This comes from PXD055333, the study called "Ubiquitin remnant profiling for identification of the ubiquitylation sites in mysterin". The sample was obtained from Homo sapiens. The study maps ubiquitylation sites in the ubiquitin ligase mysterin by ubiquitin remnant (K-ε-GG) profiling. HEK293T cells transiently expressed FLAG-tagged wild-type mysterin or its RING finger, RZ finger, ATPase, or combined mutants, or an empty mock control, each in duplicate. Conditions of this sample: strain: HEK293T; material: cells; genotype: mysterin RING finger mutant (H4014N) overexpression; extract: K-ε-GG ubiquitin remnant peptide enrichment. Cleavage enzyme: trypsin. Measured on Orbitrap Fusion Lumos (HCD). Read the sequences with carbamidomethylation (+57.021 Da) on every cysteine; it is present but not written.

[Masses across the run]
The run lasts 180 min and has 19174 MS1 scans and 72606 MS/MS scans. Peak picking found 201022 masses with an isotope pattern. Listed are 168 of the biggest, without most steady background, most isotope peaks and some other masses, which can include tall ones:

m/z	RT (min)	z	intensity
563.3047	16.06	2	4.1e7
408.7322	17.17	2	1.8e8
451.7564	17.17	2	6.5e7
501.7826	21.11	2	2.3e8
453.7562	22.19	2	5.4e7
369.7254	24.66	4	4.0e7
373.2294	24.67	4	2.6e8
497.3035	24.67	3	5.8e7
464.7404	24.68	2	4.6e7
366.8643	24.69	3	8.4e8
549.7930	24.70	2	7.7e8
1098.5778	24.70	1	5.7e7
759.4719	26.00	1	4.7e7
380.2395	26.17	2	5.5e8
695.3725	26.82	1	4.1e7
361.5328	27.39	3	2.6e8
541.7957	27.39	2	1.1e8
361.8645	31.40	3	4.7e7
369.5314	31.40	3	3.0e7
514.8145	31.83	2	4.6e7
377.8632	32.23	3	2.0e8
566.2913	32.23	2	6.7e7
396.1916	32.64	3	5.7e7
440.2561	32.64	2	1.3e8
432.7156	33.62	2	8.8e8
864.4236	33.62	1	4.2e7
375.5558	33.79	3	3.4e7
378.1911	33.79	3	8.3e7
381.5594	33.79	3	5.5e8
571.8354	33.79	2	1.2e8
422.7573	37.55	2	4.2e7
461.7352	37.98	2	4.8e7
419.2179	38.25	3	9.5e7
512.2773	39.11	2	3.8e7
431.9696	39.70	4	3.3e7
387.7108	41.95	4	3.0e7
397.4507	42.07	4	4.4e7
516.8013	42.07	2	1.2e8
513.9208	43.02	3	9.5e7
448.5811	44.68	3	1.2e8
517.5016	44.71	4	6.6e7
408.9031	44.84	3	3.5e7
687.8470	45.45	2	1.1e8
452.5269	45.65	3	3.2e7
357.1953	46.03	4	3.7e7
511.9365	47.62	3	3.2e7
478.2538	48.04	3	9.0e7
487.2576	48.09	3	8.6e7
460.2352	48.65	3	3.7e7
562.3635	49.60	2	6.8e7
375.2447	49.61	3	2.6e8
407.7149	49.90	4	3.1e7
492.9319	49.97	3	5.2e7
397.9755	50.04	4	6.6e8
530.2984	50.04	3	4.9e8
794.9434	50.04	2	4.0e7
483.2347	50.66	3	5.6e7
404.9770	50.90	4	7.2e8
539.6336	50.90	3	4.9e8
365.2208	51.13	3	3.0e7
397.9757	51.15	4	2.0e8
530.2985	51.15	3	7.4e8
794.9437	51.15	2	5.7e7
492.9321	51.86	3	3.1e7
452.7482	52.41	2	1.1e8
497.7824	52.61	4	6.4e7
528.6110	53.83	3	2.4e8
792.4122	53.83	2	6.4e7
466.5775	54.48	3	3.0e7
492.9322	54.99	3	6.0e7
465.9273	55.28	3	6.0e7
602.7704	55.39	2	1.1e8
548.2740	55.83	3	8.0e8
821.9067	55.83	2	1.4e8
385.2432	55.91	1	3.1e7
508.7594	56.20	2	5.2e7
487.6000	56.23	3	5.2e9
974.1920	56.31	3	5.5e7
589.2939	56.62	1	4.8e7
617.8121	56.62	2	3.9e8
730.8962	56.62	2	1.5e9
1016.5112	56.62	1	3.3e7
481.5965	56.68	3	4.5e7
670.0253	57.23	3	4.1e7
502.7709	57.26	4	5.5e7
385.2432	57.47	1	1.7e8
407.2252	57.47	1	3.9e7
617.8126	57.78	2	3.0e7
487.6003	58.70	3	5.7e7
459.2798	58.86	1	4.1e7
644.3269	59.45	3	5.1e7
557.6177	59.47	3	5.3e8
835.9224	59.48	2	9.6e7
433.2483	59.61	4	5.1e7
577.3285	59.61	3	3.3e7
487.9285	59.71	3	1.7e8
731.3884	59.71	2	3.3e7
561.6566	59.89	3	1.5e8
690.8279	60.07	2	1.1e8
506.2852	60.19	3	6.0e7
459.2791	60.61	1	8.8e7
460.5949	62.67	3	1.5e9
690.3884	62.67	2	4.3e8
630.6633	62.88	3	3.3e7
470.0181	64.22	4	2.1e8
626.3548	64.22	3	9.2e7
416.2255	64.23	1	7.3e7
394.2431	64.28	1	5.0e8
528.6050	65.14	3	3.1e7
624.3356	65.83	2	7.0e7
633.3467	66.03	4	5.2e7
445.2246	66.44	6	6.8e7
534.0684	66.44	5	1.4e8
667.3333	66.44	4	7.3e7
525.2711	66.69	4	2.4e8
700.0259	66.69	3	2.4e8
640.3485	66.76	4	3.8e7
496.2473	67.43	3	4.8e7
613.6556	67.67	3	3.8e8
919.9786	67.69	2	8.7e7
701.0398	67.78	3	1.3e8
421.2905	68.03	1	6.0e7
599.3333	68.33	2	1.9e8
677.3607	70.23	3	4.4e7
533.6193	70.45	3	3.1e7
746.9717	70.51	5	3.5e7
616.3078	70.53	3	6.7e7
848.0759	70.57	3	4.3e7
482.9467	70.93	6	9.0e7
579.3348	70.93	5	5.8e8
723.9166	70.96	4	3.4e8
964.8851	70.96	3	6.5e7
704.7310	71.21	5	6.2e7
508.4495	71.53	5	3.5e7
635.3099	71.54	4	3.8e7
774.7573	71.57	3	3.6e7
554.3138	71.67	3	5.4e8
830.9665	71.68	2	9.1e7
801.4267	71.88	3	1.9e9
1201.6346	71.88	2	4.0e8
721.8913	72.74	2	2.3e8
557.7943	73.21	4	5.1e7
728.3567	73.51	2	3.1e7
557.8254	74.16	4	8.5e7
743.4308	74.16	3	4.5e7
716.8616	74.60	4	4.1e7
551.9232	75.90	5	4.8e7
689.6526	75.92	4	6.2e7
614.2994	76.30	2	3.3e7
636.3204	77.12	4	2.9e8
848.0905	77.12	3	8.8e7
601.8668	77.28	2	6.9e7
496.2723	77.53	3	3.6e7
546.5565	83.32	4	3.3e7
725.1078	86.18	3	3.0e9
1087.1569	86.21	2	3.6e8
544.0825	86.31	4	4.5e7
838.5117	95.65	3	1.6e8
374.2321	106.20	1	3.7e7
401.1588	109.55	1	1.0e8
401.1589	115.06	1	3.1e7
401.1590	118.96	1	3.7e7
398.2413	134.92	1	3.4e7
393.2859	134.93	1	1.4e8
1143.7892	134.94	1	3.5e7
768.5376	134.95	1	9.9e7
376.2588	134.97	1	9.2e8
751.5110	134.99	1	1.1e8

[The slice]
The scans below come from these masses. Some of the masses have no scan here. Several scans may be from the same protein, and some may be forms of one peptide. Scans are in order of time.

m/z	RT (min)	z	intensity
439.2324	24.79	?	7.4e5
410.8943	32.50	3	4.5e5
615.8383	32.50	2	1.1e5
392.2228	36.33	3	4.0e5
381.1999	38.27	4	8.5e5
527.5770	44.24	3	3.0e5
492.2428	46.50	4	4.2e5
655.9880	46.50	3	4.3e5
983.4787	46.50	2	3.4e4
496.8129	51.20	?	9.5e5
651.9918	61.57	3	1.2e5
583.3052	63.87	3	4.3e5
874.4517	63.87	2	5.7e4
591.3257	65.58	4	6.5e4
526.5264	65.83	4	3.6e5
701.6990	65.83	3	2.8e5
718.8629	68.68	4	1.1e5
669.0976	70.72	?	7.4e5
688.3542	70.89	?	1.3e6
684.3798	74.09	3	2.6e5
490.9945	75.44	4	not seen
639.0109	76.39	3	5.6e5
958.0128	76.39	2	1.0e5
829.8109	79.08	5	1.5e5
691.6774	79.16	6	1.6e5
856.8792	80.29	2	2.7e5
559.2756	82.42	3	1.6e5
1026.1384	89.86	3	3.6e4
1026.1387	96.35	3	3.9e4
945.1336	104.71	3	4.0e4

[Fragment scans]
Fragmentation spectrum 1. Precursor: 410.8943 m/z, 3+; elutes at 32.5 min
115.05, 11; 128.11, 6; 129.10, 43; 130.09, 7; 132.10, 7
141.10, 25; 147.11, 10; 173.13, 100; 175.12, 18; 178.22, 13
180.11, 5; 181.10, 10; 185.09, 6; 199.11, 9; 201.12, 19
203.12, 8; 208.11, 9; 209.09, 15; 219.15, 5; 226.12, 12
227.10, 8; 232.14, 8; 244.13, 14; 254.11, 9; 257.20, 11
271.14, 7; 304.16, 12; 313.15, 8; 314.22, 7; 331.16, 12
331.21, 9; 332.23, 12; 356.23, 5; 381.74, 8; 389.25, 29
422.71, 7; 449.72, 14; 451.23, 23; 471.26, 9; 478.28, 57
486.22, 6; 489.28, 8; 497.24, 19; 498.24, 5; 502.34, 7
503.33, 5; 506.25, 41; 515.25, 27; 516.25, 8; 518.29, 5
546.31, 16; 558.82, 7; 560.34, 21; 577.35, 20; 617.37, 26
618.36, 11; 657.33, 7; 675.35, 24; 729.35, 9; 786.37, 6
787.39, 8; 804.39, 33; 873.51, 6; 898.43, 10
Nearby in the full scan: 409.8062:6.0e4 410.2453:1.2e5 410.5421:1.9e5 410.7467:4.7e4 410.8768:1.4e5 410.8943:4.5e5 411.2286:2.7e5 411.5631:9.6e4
Matched peaks: {"147.11": "y1 +K", "389.25": "y2 +K(+114.04)", "502.34": "y3 +I", "617.37": "y4 +D", "244.13": "b2 +KD", "515.25": "b5 +PSS", "729.35": "b7 +VD", "129.10": "y1-H2O", "130.09": "y1-NH3", "226.12": "b2-H2O", "227.10": "b2-NH3", "497.24": "b5-H2O"}
Potential peptides: {"KDPSSVDIK(+114.04)K": "98%"}
Protein: Tyrosine-protein phosphatase non-receptor type 1 (PTPN1, P18031)

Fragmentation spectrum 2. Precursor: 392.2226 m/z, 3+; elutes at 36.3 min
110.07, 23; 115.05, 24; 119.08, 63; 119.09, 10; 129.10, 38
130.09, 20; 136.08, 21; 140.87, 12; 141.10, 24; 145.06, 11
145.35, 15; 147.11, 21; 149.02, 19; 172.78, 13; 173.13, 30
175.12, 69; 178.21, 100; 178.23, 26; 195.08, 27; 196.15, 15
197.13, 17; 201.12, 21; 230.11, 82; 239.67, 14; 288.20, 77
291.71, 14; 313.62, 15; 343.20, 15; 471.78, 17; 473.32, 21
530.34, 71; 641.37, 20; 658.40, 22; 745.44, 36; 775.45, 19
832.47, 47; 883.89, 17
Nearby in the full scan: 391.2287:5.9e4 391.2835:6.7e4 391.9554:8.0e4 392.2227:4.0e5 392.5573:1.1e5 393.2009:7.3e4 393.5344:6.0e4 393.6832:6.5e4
Matched peaks: {"175.12": "y1 +R", "288.20": "y2 +L", "530.34": "y3 +K(+114.04)", "658.40": "y4 +Q", "745.44": "y5 +S", "832.47": "y6 +S", "230.11": "b2 +TQ", "343.20": "b3 +L", "641.37": "y4-NH3"}
Potential peptides: {"TQLSSQK(+114.04)LR": "99%"}
Protein: V-type proton ATPase subunit H (ATP6V1H, Q9UI12)

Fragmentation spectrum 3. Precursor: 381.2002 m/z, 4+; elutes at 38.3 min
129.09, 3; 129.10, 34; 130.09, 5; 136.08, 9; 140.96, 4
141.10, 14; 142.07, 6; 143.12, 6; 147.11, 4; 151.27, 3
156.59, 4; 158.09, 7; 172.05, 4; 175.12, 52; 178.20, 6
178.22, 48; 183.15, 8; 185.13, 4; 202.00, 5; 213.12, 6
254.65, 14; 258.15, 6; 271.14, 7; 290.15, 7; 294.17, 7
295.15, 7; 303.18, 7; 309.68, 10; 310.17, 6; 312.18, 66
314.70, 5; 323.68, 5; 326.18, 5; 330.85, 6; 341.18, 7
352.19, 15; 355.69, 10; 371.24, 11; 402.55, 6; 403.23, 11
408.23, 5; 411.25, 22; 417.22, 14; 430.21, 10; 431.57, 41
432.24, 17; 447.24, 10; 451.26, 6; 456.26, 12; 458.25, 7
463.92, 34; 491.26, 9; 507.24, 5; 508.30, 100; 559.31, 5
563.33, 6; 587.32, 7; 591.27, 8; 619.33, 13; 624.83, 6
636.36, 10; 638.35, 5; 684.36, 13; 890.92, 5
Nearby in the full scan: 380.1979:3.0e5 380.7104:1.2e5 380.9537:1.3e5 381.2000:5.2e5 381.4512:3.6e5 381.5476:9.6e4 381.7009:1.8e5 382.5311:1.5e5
Matched peaks: no assignments
Potential peptides: no peptide assigned

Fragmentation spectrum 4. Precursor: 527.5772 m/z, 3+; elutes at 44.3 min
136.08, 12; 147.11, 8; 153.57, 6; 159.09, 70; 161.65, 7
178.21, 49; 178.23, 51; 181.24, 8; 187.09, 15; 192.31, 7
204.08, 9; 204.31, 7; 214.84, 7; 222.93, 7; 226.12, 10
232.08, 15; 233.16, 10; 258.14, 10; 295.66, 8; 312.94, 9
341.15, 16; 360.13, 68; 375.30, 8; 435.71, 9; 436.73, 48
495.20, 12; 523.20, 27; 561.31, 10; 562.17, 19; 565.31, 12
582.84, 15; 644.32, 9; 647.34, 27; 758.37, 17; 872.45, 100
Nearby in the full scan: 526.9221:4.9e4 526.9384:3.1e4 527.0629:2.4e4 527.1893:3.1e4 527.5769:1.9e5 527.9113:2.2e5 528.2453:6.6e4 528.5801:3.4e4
Matched peaks: {"147.11": "y1 +K", "647.34": "y4 +K(+114.04)EE", "872.45": "y6 +PQ", "436.73": "y6++", "232.08": "b2 +CA", "360.13": "b3 +Q", "523.20": "b4 +Y", "258.14": "y2-H2O", "758.37": "y5-NH3", "204.08": "a2", "495.20": "a4", "226.12": "int. PQ", "136.08": "Y immonium", "159.09": "W immonium"}
Potential peptides: {"CAQYWPQK(+114.04)EEK": "90%", "CAQYWPQKEEK(+114.04)": "10%"}
Positional isomers that this scan does not fully resolve.
Protein: Tyrosine-protein phosphatase non-receptor type 1 (PTPN1, P18031)

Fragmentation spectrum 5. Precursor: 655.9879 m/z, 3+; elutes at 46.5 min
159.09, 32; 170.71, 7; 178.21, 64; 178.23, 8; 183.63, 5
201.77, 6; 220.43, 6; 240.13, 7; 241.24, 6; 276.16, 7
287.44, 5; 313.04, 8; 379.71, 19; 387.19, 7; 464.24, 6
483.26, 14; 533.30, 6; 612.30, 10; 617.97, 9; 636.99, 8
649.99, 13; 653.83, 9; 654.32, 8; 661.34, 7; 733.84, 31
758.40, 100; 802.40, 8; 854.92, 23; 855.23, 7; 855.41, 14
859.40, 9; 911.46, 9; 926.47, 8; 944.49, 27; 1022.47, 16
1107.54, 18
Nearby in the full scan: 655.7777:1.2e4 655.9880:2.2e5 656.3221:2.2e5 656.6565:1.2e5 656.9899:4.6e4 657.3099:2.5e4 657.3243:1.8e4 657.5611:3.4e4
Matched peaks: {"276.16": "y2 +EK", "533.30": "y4 +KE", "758.40": "y6 +PQ", "379.71": "y6++", "944.49": "y7 +W", "1107.54": "y8 +Y", "653.83": "y10++ +AQ", "733.84": "y11++ +C", "854.92": "y12++ +K(+114.04)", "911.46": "y13++ +L", "636.99": "y14+++ +S", "1022.47": "b8", "387.19": "y3-H2O", "926.47": "y7-H2O", "464.24": "y7-NH3++", "240.13": "b3-H2O", "483.26": "b4-NH3", "649.99": "prec-H2O+++", "612.30": "int. PQKEE", "159.09": "W immonium"}
Potential peptides: {"GSLK(+114.04)CAQYWPQKEEK": "99%"}
Protein: Tyrosine-protein phosphatase non-receptor type 1 (PTPN1, P18031)

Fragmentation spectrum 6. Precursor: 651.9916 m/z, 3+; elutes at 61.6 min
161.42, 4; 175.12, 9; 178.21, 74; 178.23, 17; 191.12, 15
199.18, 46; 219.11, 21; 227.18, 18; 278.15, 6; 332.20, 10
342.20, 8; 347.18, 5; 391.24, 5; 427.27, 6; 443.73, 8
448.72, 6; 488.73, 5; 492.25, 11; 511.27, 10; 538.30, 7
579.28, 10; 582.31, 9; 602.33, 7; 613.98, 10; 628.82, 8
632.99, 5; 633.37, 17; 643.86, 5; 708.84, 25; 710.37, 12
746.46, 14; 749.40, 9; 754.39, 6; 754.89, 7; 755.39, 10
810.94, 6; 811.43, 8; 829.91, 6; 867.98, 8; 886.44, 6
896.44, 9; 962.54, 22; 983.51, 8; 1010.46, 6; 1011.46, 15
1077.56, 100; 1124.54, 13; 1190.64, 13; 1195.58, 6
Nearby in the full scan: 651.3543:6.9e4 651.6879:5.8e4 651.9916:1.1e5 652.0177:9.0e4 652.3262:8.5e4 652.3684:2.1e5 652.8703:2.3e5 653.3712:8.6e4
Matched peaks: {"175.12": "y1 +R", "602.33": "y5", "749.40": "y6 +F", "886.44": "y7 +H", "443.73": "y7++", "983.51": "y8 +P", "492.25": "y8++", "579.28": "y10++ +SS", "628.82": "y11++ +V", "708.84": "y12++ +C", "829.91": "y13++ +K(+114.04)", "538.30": "b4", "278.15": "b3-H2O"}
Potential peptides: {"(-17.03)-QLAK(+114.04)CVSSPHFQVAER": "95%"}
Protein: Serine/threonine-protein phosphatase 2A 56 kDa regulatory subunit delta isoform (PPP2R5D, Q14738) (or a close relative)

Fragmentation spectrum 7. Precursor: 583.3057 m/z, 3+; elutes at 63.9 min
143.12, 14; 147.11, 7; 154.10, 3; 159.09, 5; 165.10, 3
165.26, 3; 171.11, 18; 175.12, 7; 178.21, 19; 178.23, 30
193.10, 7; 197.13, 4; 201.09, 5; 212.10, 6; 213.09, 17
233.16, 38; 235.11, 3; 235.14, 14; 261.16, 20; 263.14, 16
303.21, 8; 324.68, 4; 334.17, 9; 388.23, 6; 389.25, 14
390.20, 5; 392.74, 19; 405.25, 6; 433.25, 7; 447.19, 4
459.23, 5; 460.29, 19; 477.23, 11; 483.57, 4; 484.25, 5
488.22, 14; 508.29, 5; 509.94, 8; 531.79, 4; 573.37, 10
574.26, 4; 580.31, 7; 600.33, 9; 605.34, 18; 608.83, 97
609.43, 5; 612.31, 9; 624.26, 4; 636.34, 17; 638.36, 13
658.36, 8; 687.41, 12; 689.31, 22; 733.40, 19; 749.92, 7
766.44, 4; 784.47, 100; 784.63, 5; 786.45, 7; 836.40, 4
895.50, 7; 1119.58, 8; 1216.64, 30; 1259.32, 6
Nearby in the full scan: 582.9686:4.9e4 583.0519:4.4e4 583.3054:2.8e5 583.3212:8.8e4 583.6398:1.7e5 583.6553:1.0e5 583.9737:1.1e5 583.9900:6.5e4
Matched peaks: {"147.11": "y1 +K", "389.25": "y2 +K(+114.04)", "460.29": "y3 +A", "573.37": "y4 +I", "687.41": "y5 +N", "784.47": "y6 +P", "392.74": "y6++", "636.34": "y10++", "261.16": "b2 +FL", "390.20": "b3 +E", "477.23": "b4 +S", "689.31": "b6 +PD", "895.50": "y7-NH3", "459.23": "b4-H2O", "233.16": "a2", "488.22": "int. PDFQ", "638.36": "int. PNIAK(+114.04)"}
Potential peptides: {"FLESPDFQPNIAK(+114.04)K": "99%"}
Protein: Serine/threonine-protein phosphatase 2A 56 kDa regulatory subunit delta isoform (PPP2R5D, Q14738) (or a close relative)

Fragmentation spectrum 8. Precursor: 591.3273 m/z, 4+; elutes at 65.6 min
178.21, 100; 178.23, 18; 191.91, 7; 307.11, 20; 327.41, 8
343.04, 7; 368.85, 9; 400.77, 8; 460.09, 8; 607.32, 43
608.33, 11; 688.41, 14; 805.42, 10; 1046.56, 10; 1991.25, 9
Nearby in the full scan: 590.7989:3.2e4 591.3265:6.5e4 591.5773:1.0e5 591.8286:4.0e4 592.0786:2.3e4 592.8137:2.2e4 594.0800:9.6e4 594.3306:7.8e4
Matched peaks: {"805.42": "y7", "1046.56": "y9 +QL", "607.32": "b5"}
Potential peptides: {"HEILNPLVSK(+114.04)AQLSQTVQSR": "60%"}
Protein: Serine/threonine-protein phosphatase 4 regulatory subunit 4 (PPP4R4, Q6NUP7), if the peptide is right

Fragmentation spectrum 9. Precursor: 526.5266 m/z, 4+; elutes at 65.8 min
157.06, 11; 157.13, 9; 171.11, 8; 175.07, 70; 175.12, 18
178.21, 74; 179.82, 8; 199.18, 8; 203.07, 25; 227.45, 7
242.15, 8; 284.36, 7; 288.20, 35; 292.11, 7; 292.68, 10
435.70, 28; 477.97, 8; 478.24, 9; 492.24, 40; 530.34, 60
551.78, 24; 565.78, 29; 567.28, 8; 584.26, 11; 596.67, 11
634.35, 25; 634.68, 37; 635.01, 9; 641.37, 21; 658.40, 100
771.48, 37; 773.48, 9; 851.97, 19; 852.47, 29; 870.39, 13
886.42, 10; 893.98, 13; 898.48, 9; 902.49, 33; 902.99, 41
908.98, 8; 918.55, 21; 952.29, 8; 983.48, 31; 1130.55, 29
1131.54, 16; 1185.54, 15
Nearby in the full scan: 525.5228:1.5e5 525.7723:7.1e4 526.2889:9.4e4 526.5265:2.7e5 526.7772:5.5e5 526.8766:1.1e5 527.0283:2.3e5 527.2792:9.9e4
Matched peaks: {"175.12": "y1 +R", "288.20": "y2 +L", "530.34": "y3 +K(+114.04)", "658.40": "y4 +Q", "771.48": "y5 +I", "918.55": "y6 +F", "851.97": "y12++", "902.49": "y13++ +T", "634.35": "y14+++ +P", "203.07": "b2 +DS", "1185.54": "b10", "641.37": "y4-NH3", "893.98": "y13-NH3++", "584.26": "b10-H2O++", "175.07": "a2", "634.68": "y14+++ isotope", "852.47": "y12++ isotope", "902.99": "y13++ isotope"}
Potential peptides: {"DSPTQEREELFIQK(+114.04)LR": "99%"}
Protein: Serine/threonine-protein phosphatase 2A 56 kDa regulatory subunit delta isoform (PPP2R5D, Q14738)

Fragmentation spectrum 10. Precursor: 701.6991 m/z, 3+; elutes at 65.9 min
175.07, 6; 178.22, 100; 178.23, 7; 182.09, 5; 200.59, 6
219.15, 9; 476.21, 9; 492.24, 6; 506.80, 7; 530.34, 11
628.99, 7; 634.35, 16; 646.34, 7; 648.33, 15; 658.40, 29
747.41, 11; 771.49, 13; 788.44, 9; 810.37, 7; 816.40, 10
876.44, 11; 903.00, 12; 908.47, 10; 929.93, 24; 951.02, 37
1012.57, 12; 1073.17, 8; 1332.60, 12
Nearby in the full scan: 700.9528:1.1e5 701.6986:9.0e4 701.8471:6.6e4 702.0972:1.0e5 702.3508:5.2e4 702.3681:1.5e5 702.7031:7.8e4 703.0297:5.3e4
Same neutral mass as scan 9, at another charge and at about the same time. Shared peaks include scan 9's y3, y4, y5 and y14+++.
Matched peaks: {"530.34": "y3 +K(+114.04)LR", "658.40": "y4 +Q", "771.49": "y5 +I", "951.02": "y14++", "634.35": "y14+++", "1332.60": "b11", "175.07": "a2"}
Potential peptides: {"DSPTQEREELFIQK(+114.04)LR": "90%"}
Protein: Serine/threonine-protein phosphatase 2A 56 kDa regulatory subunit delta isoform (PPP2R5D, Q14738)

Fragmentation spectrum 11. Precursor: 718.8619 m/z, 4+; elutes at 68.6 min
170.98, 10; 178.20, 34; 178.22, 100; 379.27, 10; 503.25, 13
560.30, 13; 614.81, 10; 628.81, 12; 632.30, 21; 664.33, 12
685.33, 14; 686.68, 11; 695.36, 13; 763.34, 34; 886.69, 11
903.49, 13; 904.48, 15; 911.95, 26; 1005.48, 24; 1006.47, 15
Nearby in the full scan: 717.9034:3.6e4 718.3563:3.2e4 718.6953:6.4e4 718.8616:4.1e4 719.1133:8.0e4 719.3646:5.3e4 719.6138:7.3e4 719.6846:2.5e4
Matched peaks: {"632.30": "y5", "763.34": "y6 +M", "1005.48": "y7 +K(+114.04)", "503.25": "y7++", "695.36": "y11++", "628.81": "b10++", "685.33": "b11++ +I"}
Potential peptides: {"IKLHQEDNDYINASLIK(+114.04)MEEAQR": "85%"}
Protein: Tyrosine-protein phosphatase non-receptor type 1 (PTPN1, P18031)

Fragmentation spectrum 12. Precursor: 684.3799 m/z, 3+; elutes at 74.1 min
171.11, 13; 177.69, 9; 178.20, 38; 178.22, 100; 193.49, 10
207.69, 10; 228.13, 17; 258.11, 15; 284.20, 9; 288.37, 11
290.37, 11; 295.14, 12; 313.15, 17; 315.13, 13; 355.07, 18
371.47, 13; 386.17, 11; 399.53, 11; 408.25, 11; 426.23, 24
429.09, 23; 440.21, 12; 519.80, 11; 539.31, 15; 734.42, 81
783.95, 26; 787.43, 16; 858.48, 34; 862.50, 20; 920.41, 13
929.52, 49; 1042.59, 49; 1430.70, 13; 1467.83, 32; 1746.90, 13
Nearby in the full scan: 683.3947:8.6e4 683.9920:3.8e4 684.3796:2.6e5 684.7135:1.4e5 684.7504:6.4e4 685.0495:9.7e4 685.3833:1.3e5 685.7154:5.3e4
Matched peaks: {"858.48": "y7", "929.52": "y8 +A", "1042.59": "y9 +I", "1467.83": "y13", "734.42": "y13++", "783.95": "y14++ +V", "228.13": "b3 +GAV", "258.11": "int. DAA", "295.14": "int. PTN-H2O", "313.15": "int. PTN", "426.23": "int. PTNI"}
Potential peptides: {"GAVDAAVPTNIIAAK(+114.04)AAEVR": "90%"}
Protein: V-type proton ATPase subunit H (ATP6V1H, Q9UI12)

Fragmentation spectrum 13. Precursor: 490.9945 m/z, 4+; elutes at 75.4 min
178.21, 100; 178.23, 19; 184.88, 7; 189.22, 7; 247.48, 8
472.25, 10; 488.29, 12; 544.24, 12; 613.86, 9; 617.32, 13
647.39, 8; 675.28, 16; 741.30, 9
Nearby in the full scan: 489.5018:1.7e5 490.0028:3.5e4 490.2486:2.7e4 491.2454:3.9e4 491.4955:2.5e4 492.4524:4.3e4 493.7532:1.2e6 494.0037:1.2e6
Matched peaks: {"488.29": "y4", "617.32": "y5 +E", "544.24": "b4", "675.28": "b5 +M"}
Potential peptides: {"EREEMWQK(+114.04)IEELAR": "90%"}
Protein: Serine/threonine-protein phosphatase 2A 56 kDa regulatory subunit delta isoform (PPP2R5D, Q14738)

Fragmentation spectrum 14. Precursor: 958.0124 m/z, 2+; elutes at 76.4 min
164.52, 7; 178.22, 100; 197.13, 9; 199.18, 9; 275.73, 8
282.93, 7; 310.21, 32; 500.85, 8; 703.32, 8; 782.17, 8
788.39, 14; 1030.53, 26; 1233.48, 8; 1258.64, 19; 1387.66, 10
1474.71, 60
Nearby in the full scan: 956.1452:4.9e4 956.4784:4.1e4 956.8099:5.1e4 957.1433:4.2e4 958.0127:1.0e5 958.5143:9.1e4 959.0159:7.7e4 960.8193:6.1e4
Matched peaks: {"788.39": "y6", "1030.53": "y7 +K(+114.04)", "1258.64": "y9 +DI", "1474.71": "y11 +SE", "197.13": "b2-H2O", "310.21": "b3-H2O"}
Potential peptides: {"LTLISEDIK(+114.04)SYYTVR": "90%"}
Protein: Tyrosine-protein phosphatase non-receptor type 1 (PTPN1, P18031)

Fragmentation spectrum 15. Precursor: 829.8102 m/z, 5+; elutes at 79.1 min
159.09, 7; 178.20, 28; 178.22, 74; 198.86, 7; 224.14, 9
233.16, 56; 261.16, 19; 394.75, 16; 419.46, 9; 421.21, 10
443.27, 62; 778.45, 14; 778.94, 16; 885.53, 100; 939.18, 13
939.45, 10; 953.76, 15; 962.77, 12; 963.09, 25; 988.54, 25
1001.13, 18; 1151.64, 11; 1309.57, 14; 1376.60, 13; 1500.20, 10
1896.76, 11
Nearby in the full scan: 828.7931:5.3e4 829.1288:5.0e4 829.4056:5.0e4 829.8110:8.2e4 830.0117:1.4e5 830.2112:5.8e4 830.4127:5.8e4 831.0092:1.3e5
Matched peaks: {"394.75": "y7++", "885.53": "y8 +P", "443.27": "y8++", "778.45": "y14++", "261.16": "b2 +FI", "1376.60": "b12-H2O", "233.16": "a2", "421.21": "int. EPPP", "159.09": "W immonium"}
Potential peptides: {"FIMGDSSVQDQWK(+114.04)ELSHEDLEPPPEHIPPPPRPPK picked at isotope +1": "60%"}
Protein: Tyrosine-protein phosphatase non-receptor type 1 (PTPN1, P18031), if the peptide is right

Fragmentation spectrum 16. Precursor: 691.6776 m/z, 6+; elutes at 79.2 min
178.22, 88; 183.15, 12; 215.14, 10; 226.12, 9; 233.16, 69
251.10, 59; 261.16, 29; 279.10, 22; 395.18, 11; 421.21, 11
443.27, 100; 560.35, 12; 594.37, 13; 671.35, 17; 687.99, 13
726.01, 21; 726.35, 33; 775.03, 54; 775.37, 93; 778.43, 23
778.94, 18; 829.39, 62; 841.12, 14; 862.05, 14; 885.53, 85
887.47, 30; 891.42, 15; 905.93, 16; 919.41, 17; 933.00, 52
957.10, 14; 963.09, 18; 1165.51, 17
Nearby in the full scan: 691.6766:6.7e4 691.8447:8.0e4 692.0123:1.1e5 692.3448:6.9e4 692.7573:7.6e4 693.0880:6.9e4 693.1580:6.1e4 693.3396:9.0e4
Matched peaks: {"594.37": "y5", "885.53": "y8 +PPP", "443.27": "y8++", "261.16": "b2 +FI", "1165.51": "b19-NH3++", "233.16": "a2", "421.21": "int. EPPP", "671.35": "int. WK(+114.04)EL"}
Potential peptides: {"FIMGDSSVQDQWK(+114.04)ELSHEDLEPPPEHIPPPPRPPK picked at isotope +1": "60%"}
Protein: Tyrosine-protein phosphatase non-receptor type 1 (PTPN1, P18031), if the peptide is right

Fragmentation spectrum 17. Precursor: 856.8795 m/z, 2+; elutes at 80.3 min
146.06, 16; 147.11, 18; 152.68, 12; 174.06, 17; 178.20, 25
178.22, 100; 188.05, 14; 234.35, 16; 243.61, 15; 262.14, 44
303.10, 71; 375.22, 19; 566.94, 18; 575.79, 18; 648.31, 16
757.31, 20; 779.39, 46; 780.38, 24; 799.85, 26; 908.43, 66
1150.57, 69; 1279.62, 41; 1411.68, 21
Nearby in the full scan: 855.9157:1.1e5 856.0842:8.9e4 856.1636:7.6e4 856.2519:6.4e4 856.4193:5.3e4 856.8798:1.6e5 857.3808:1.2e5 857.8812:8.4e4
Matched peaks: {"147.11": "y1 +K", "262.14": "y2 +D", "375.22": "y3 +I", "779.39": "y6 +FEQ", "908.43": "y7 +E", "1150.57": "y8 +K(+114.04)", "575.79": "y8++", "1279.62": "y9 +E", "174.06": "b1 +(+42.01)-M", "303.10": "b2 +E", "146.06": "a1"}
Potential peptides: {"(+42.01)-MEMEK(+114.04)EFEQIDK": "99%"}
Protein: Tyrosine-protein phosphatase non-receptor type 1 (PTPN1, P18031)

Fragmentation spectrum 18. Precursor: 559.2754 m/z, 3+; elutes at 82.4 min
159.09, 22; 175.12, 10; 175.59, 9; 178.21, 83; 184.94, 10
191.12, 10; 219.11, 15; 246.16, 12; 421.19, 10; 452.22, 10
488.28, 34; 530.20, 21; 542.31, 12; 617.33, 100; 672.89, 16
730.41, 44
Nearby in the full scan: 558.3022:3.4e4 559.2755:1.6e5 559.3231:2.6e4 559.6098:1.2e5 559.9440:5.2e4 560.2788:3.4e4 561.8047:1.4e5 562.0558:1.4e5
Matched peaks: {"175.12": "y1 +R", "246.16": "y2 +A", "488.28": "y4 +EL", "617.33": "y5 +E", "730.41": "y6 +I", "159.09": "W immonium"}
Potential peptides: {"EEMWQK(+114.04)IEELAR": "90%"}
Protein: Serine/threonine-protein phosphatase 2A 56 kDa regulatory subunit delta isoform (PPP2R5D, Q14738)

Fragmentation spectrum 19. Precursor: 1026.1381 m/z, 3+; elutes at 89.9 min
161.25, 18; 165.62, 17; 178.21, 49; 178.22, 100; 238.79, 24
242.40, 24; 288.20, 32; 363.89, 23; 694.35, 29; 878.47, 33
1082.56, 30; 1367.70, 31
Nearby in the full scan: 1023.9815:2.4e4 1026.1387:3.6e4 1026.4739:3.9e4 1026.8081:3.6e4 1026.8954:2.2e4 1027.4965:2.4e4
Matched peaks: {"288.20": "y2 +IR", "694.35": "y5 +YQD", "878.47": "y7 +AI"}
Potential peptides: {"(+42.01)-M(+15.99)EMEK(+114.04)EFEQIDKSGSWAAIYQDIR": "20%", "(+42.01)-MEM(+15.99)EK(+114.04)EFEQIDKSGSWAAIYQDIR": "20%", "(+42.01)-M(+15.99)EMEKEFEQIDK(+114.04)SGSWAAIYQDIR": "20%"}
Positional isomers that this scan does not fully resolve.
Protein: Tyrosine-protein phosphatase non-receptor type 1 (PTPN1, P18031), if the peptide is right

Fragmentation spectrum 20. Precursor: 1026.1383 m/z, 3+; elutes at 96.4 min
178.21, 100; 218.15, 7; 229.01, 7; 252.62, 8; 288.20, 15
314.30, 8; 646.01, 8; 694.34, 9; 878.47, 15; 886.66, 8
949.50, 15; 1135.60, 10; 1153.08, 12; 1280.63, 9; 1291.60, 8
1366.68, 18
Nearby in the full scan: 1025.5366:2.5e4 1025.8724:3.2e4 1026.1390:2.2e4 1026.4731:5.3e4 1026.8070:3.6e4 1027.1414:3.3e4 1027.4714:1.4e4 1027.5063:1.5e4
Matched peaks: {"288.20": "y2 +IR", "694.34": "y5 +YQD", "878.47": "y7 +AI", "949.50": "y8 +A", "1135.60": "y9 +W", "1366.68": "y12 +SGS"}
Potential peptides: {"(+42.01)-MEM(+15.99)EK(+114.04)EFEQIDKSGSWAAIYQDIR": "35%", "(+42.01)-M(+15.99)EMEKEFEQIDK(+114.04)SGSWAAIYQDIR": "35%", "(+42.01)-M(+15.99)EMEK(+114.04)EFEQIDKSGSWAAIYQDIR": "25%"}
Positional isomers that this scan does not fully resolve.
Protein: Tyrosine-protein phosphatase non-receptor type 1 (PTPN1, P18031)

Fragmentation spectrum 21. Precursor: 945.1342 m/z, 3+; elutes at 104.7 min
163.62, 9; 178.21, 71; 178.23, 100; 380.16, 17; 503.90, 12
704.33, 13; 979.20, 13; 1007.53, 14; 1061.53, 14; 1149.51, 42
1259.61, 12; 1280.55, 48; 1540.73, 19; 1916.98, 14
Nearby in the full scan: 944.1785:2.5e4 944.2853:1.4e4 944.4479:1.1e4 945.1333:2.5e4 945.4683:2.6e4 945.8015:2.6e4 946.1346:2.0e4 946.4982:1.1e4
Matched peaks: {"704.33": "y5", "1149.51": "y10", "1280.55": "y11 +M", "1540.73": "y13 +FI", "380.16": "b3-H2O"}
Potential peptides: {"FSYLAVIEGAK(+114.04)FIMGDSSVQDQWK": "60%"}
Protein: Tyrosine-protein phosphatase non-receptor type 1 (PTPN1, P18031), if the peptide is right

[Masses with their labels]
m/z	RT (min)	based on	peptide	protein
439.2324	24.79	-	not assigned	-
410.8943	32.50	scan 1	KDPSSVDIK(+114.04)K	PTPN1
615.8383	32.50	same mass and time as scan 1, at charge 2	KDPSSVDIK(+114.04)K	PTPN1
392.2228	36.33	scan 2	TQLSSQK(+114.04)LR	ATP6V1H
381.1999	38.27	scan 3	not assigned	-
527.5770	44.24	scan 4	CAQYWPQK(+114.04)EEK (site uncertain)	PTPN1
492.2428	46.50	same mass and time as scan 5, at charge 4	GSLK(+114.04)CAQYWPQKEEK	PTPN1
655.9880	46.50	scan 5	GSLK(+114.04)CAQYWPQKEEK	PTPN1
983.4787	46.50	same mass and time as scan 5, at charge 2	GSLK(+114.04)CAQYWPQKEEK	PTPN1
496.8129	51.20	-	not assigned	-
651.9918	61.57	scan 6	(-17.03)-QLAK(+114.04)CVSSPHFQVAER	PPP2R5D (or a close relative)
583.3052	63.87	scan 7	FLESPDFQPNIAK(+114.04)K	PPP2R5D (or a close relative)
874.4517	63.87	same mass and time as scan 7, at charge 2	FLESPDFQPNIAK(+114.04)K	PPP2R5D (or a close relative)
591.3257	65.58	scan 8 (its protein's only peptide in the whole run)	HEILNPLVSK(+114.04)AQLSQTVQSR (uncertain)	PPP4R4, if the peptide is right (rests on one peptide)
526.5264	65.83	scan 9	DSPTQEREELFIQK(+114.04)LR	PPP2R5D
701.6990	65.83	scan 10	DSPTQEREELFIQK(+114.04)LR	PPP2R5D
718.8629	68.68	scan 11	IKLHQEDNDYINASLIK(+114.04)MEEAQR	PTPN1
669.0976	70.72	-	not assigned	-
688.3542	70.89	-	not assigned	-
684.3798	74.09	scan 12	GAVDAAVPTNIIAAK(+114.04)AAEVR	ATP6V1H
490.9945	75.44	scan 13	EREEMWQK(+114.04)IEELAR	PPP2R5D
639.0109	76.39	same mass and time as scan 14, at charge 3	LTLISEDIK(+114.04)SYYTVR	PTPN1
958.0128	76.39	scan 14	LTLISEDIK(+114.04)SYYTVR	PTPN1
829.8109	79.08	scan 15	FIMGDSSVQDQWK(+114.04)ELSHEDLEPPPEHIPPPPRPPK picked at isotope +1 (uncertain)	PTPN1, if the peptide is right
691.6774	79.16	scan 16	FIMGDSSVQDQWK(+114.04)ELSHEDLEPPPEHIPPPPRPPK picked at isotope +1 (uncertain)	PTPN1, if the peptide is right
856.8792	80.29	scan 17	(+42.01)-MEMEK(+114.04)EFEQIDK	PTPN1
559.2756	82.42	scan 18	EEMWQK(+114.04)IEELAR	PPP2R5D
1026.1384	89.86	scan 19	(+42.01)-M(+15.99)EMEK(+114.04)EFEQIDKSGSWAAIYQDIR (only a guess)	PTPN1, if the peptide is right
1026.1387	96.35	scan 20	(+42.01)-MEM(+15.99)EK(+114.04)EFEQIDKSGSWAAIYQDIR (site uncertain)	PTPN1
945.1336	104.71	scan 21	FSYLAVIEGAK(+114.04)FIMGDSSVQDQWK (uncertain)	PTPN1, if the peptide is right

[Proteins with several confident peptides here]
- Scans 1, 4, 5, 11, 14, 17 and 20: 7 peptides of Tyrosine-protein phosphatase non-receptor type 1 (PTPN1, P18031). These scans cover residues 1-24, 57-79, 117-131, 142-156 and 239-248 of its 435 residues. Scans 15, 16, 19 and 21 may belong here too.
- Scans 2 and 12: 2 peptides of V-type proton ATPase subunit H (ATP6V1H, Q9UI12). These scans cover residues 8-27 and 170-178 of its 483 residues.
- Scans 6, 7, 9, 10, 13 and 18: 5 peptides of Serine/threonine-protein phosphatase 2A 56 kDa regulatory subunit delta isoform (PPP2R5D, Q14738). These scans cover residues 108-123, 220-233, 406-421 and 501-514 of its 602 residues. 2 of the peptides could also come from a close relative.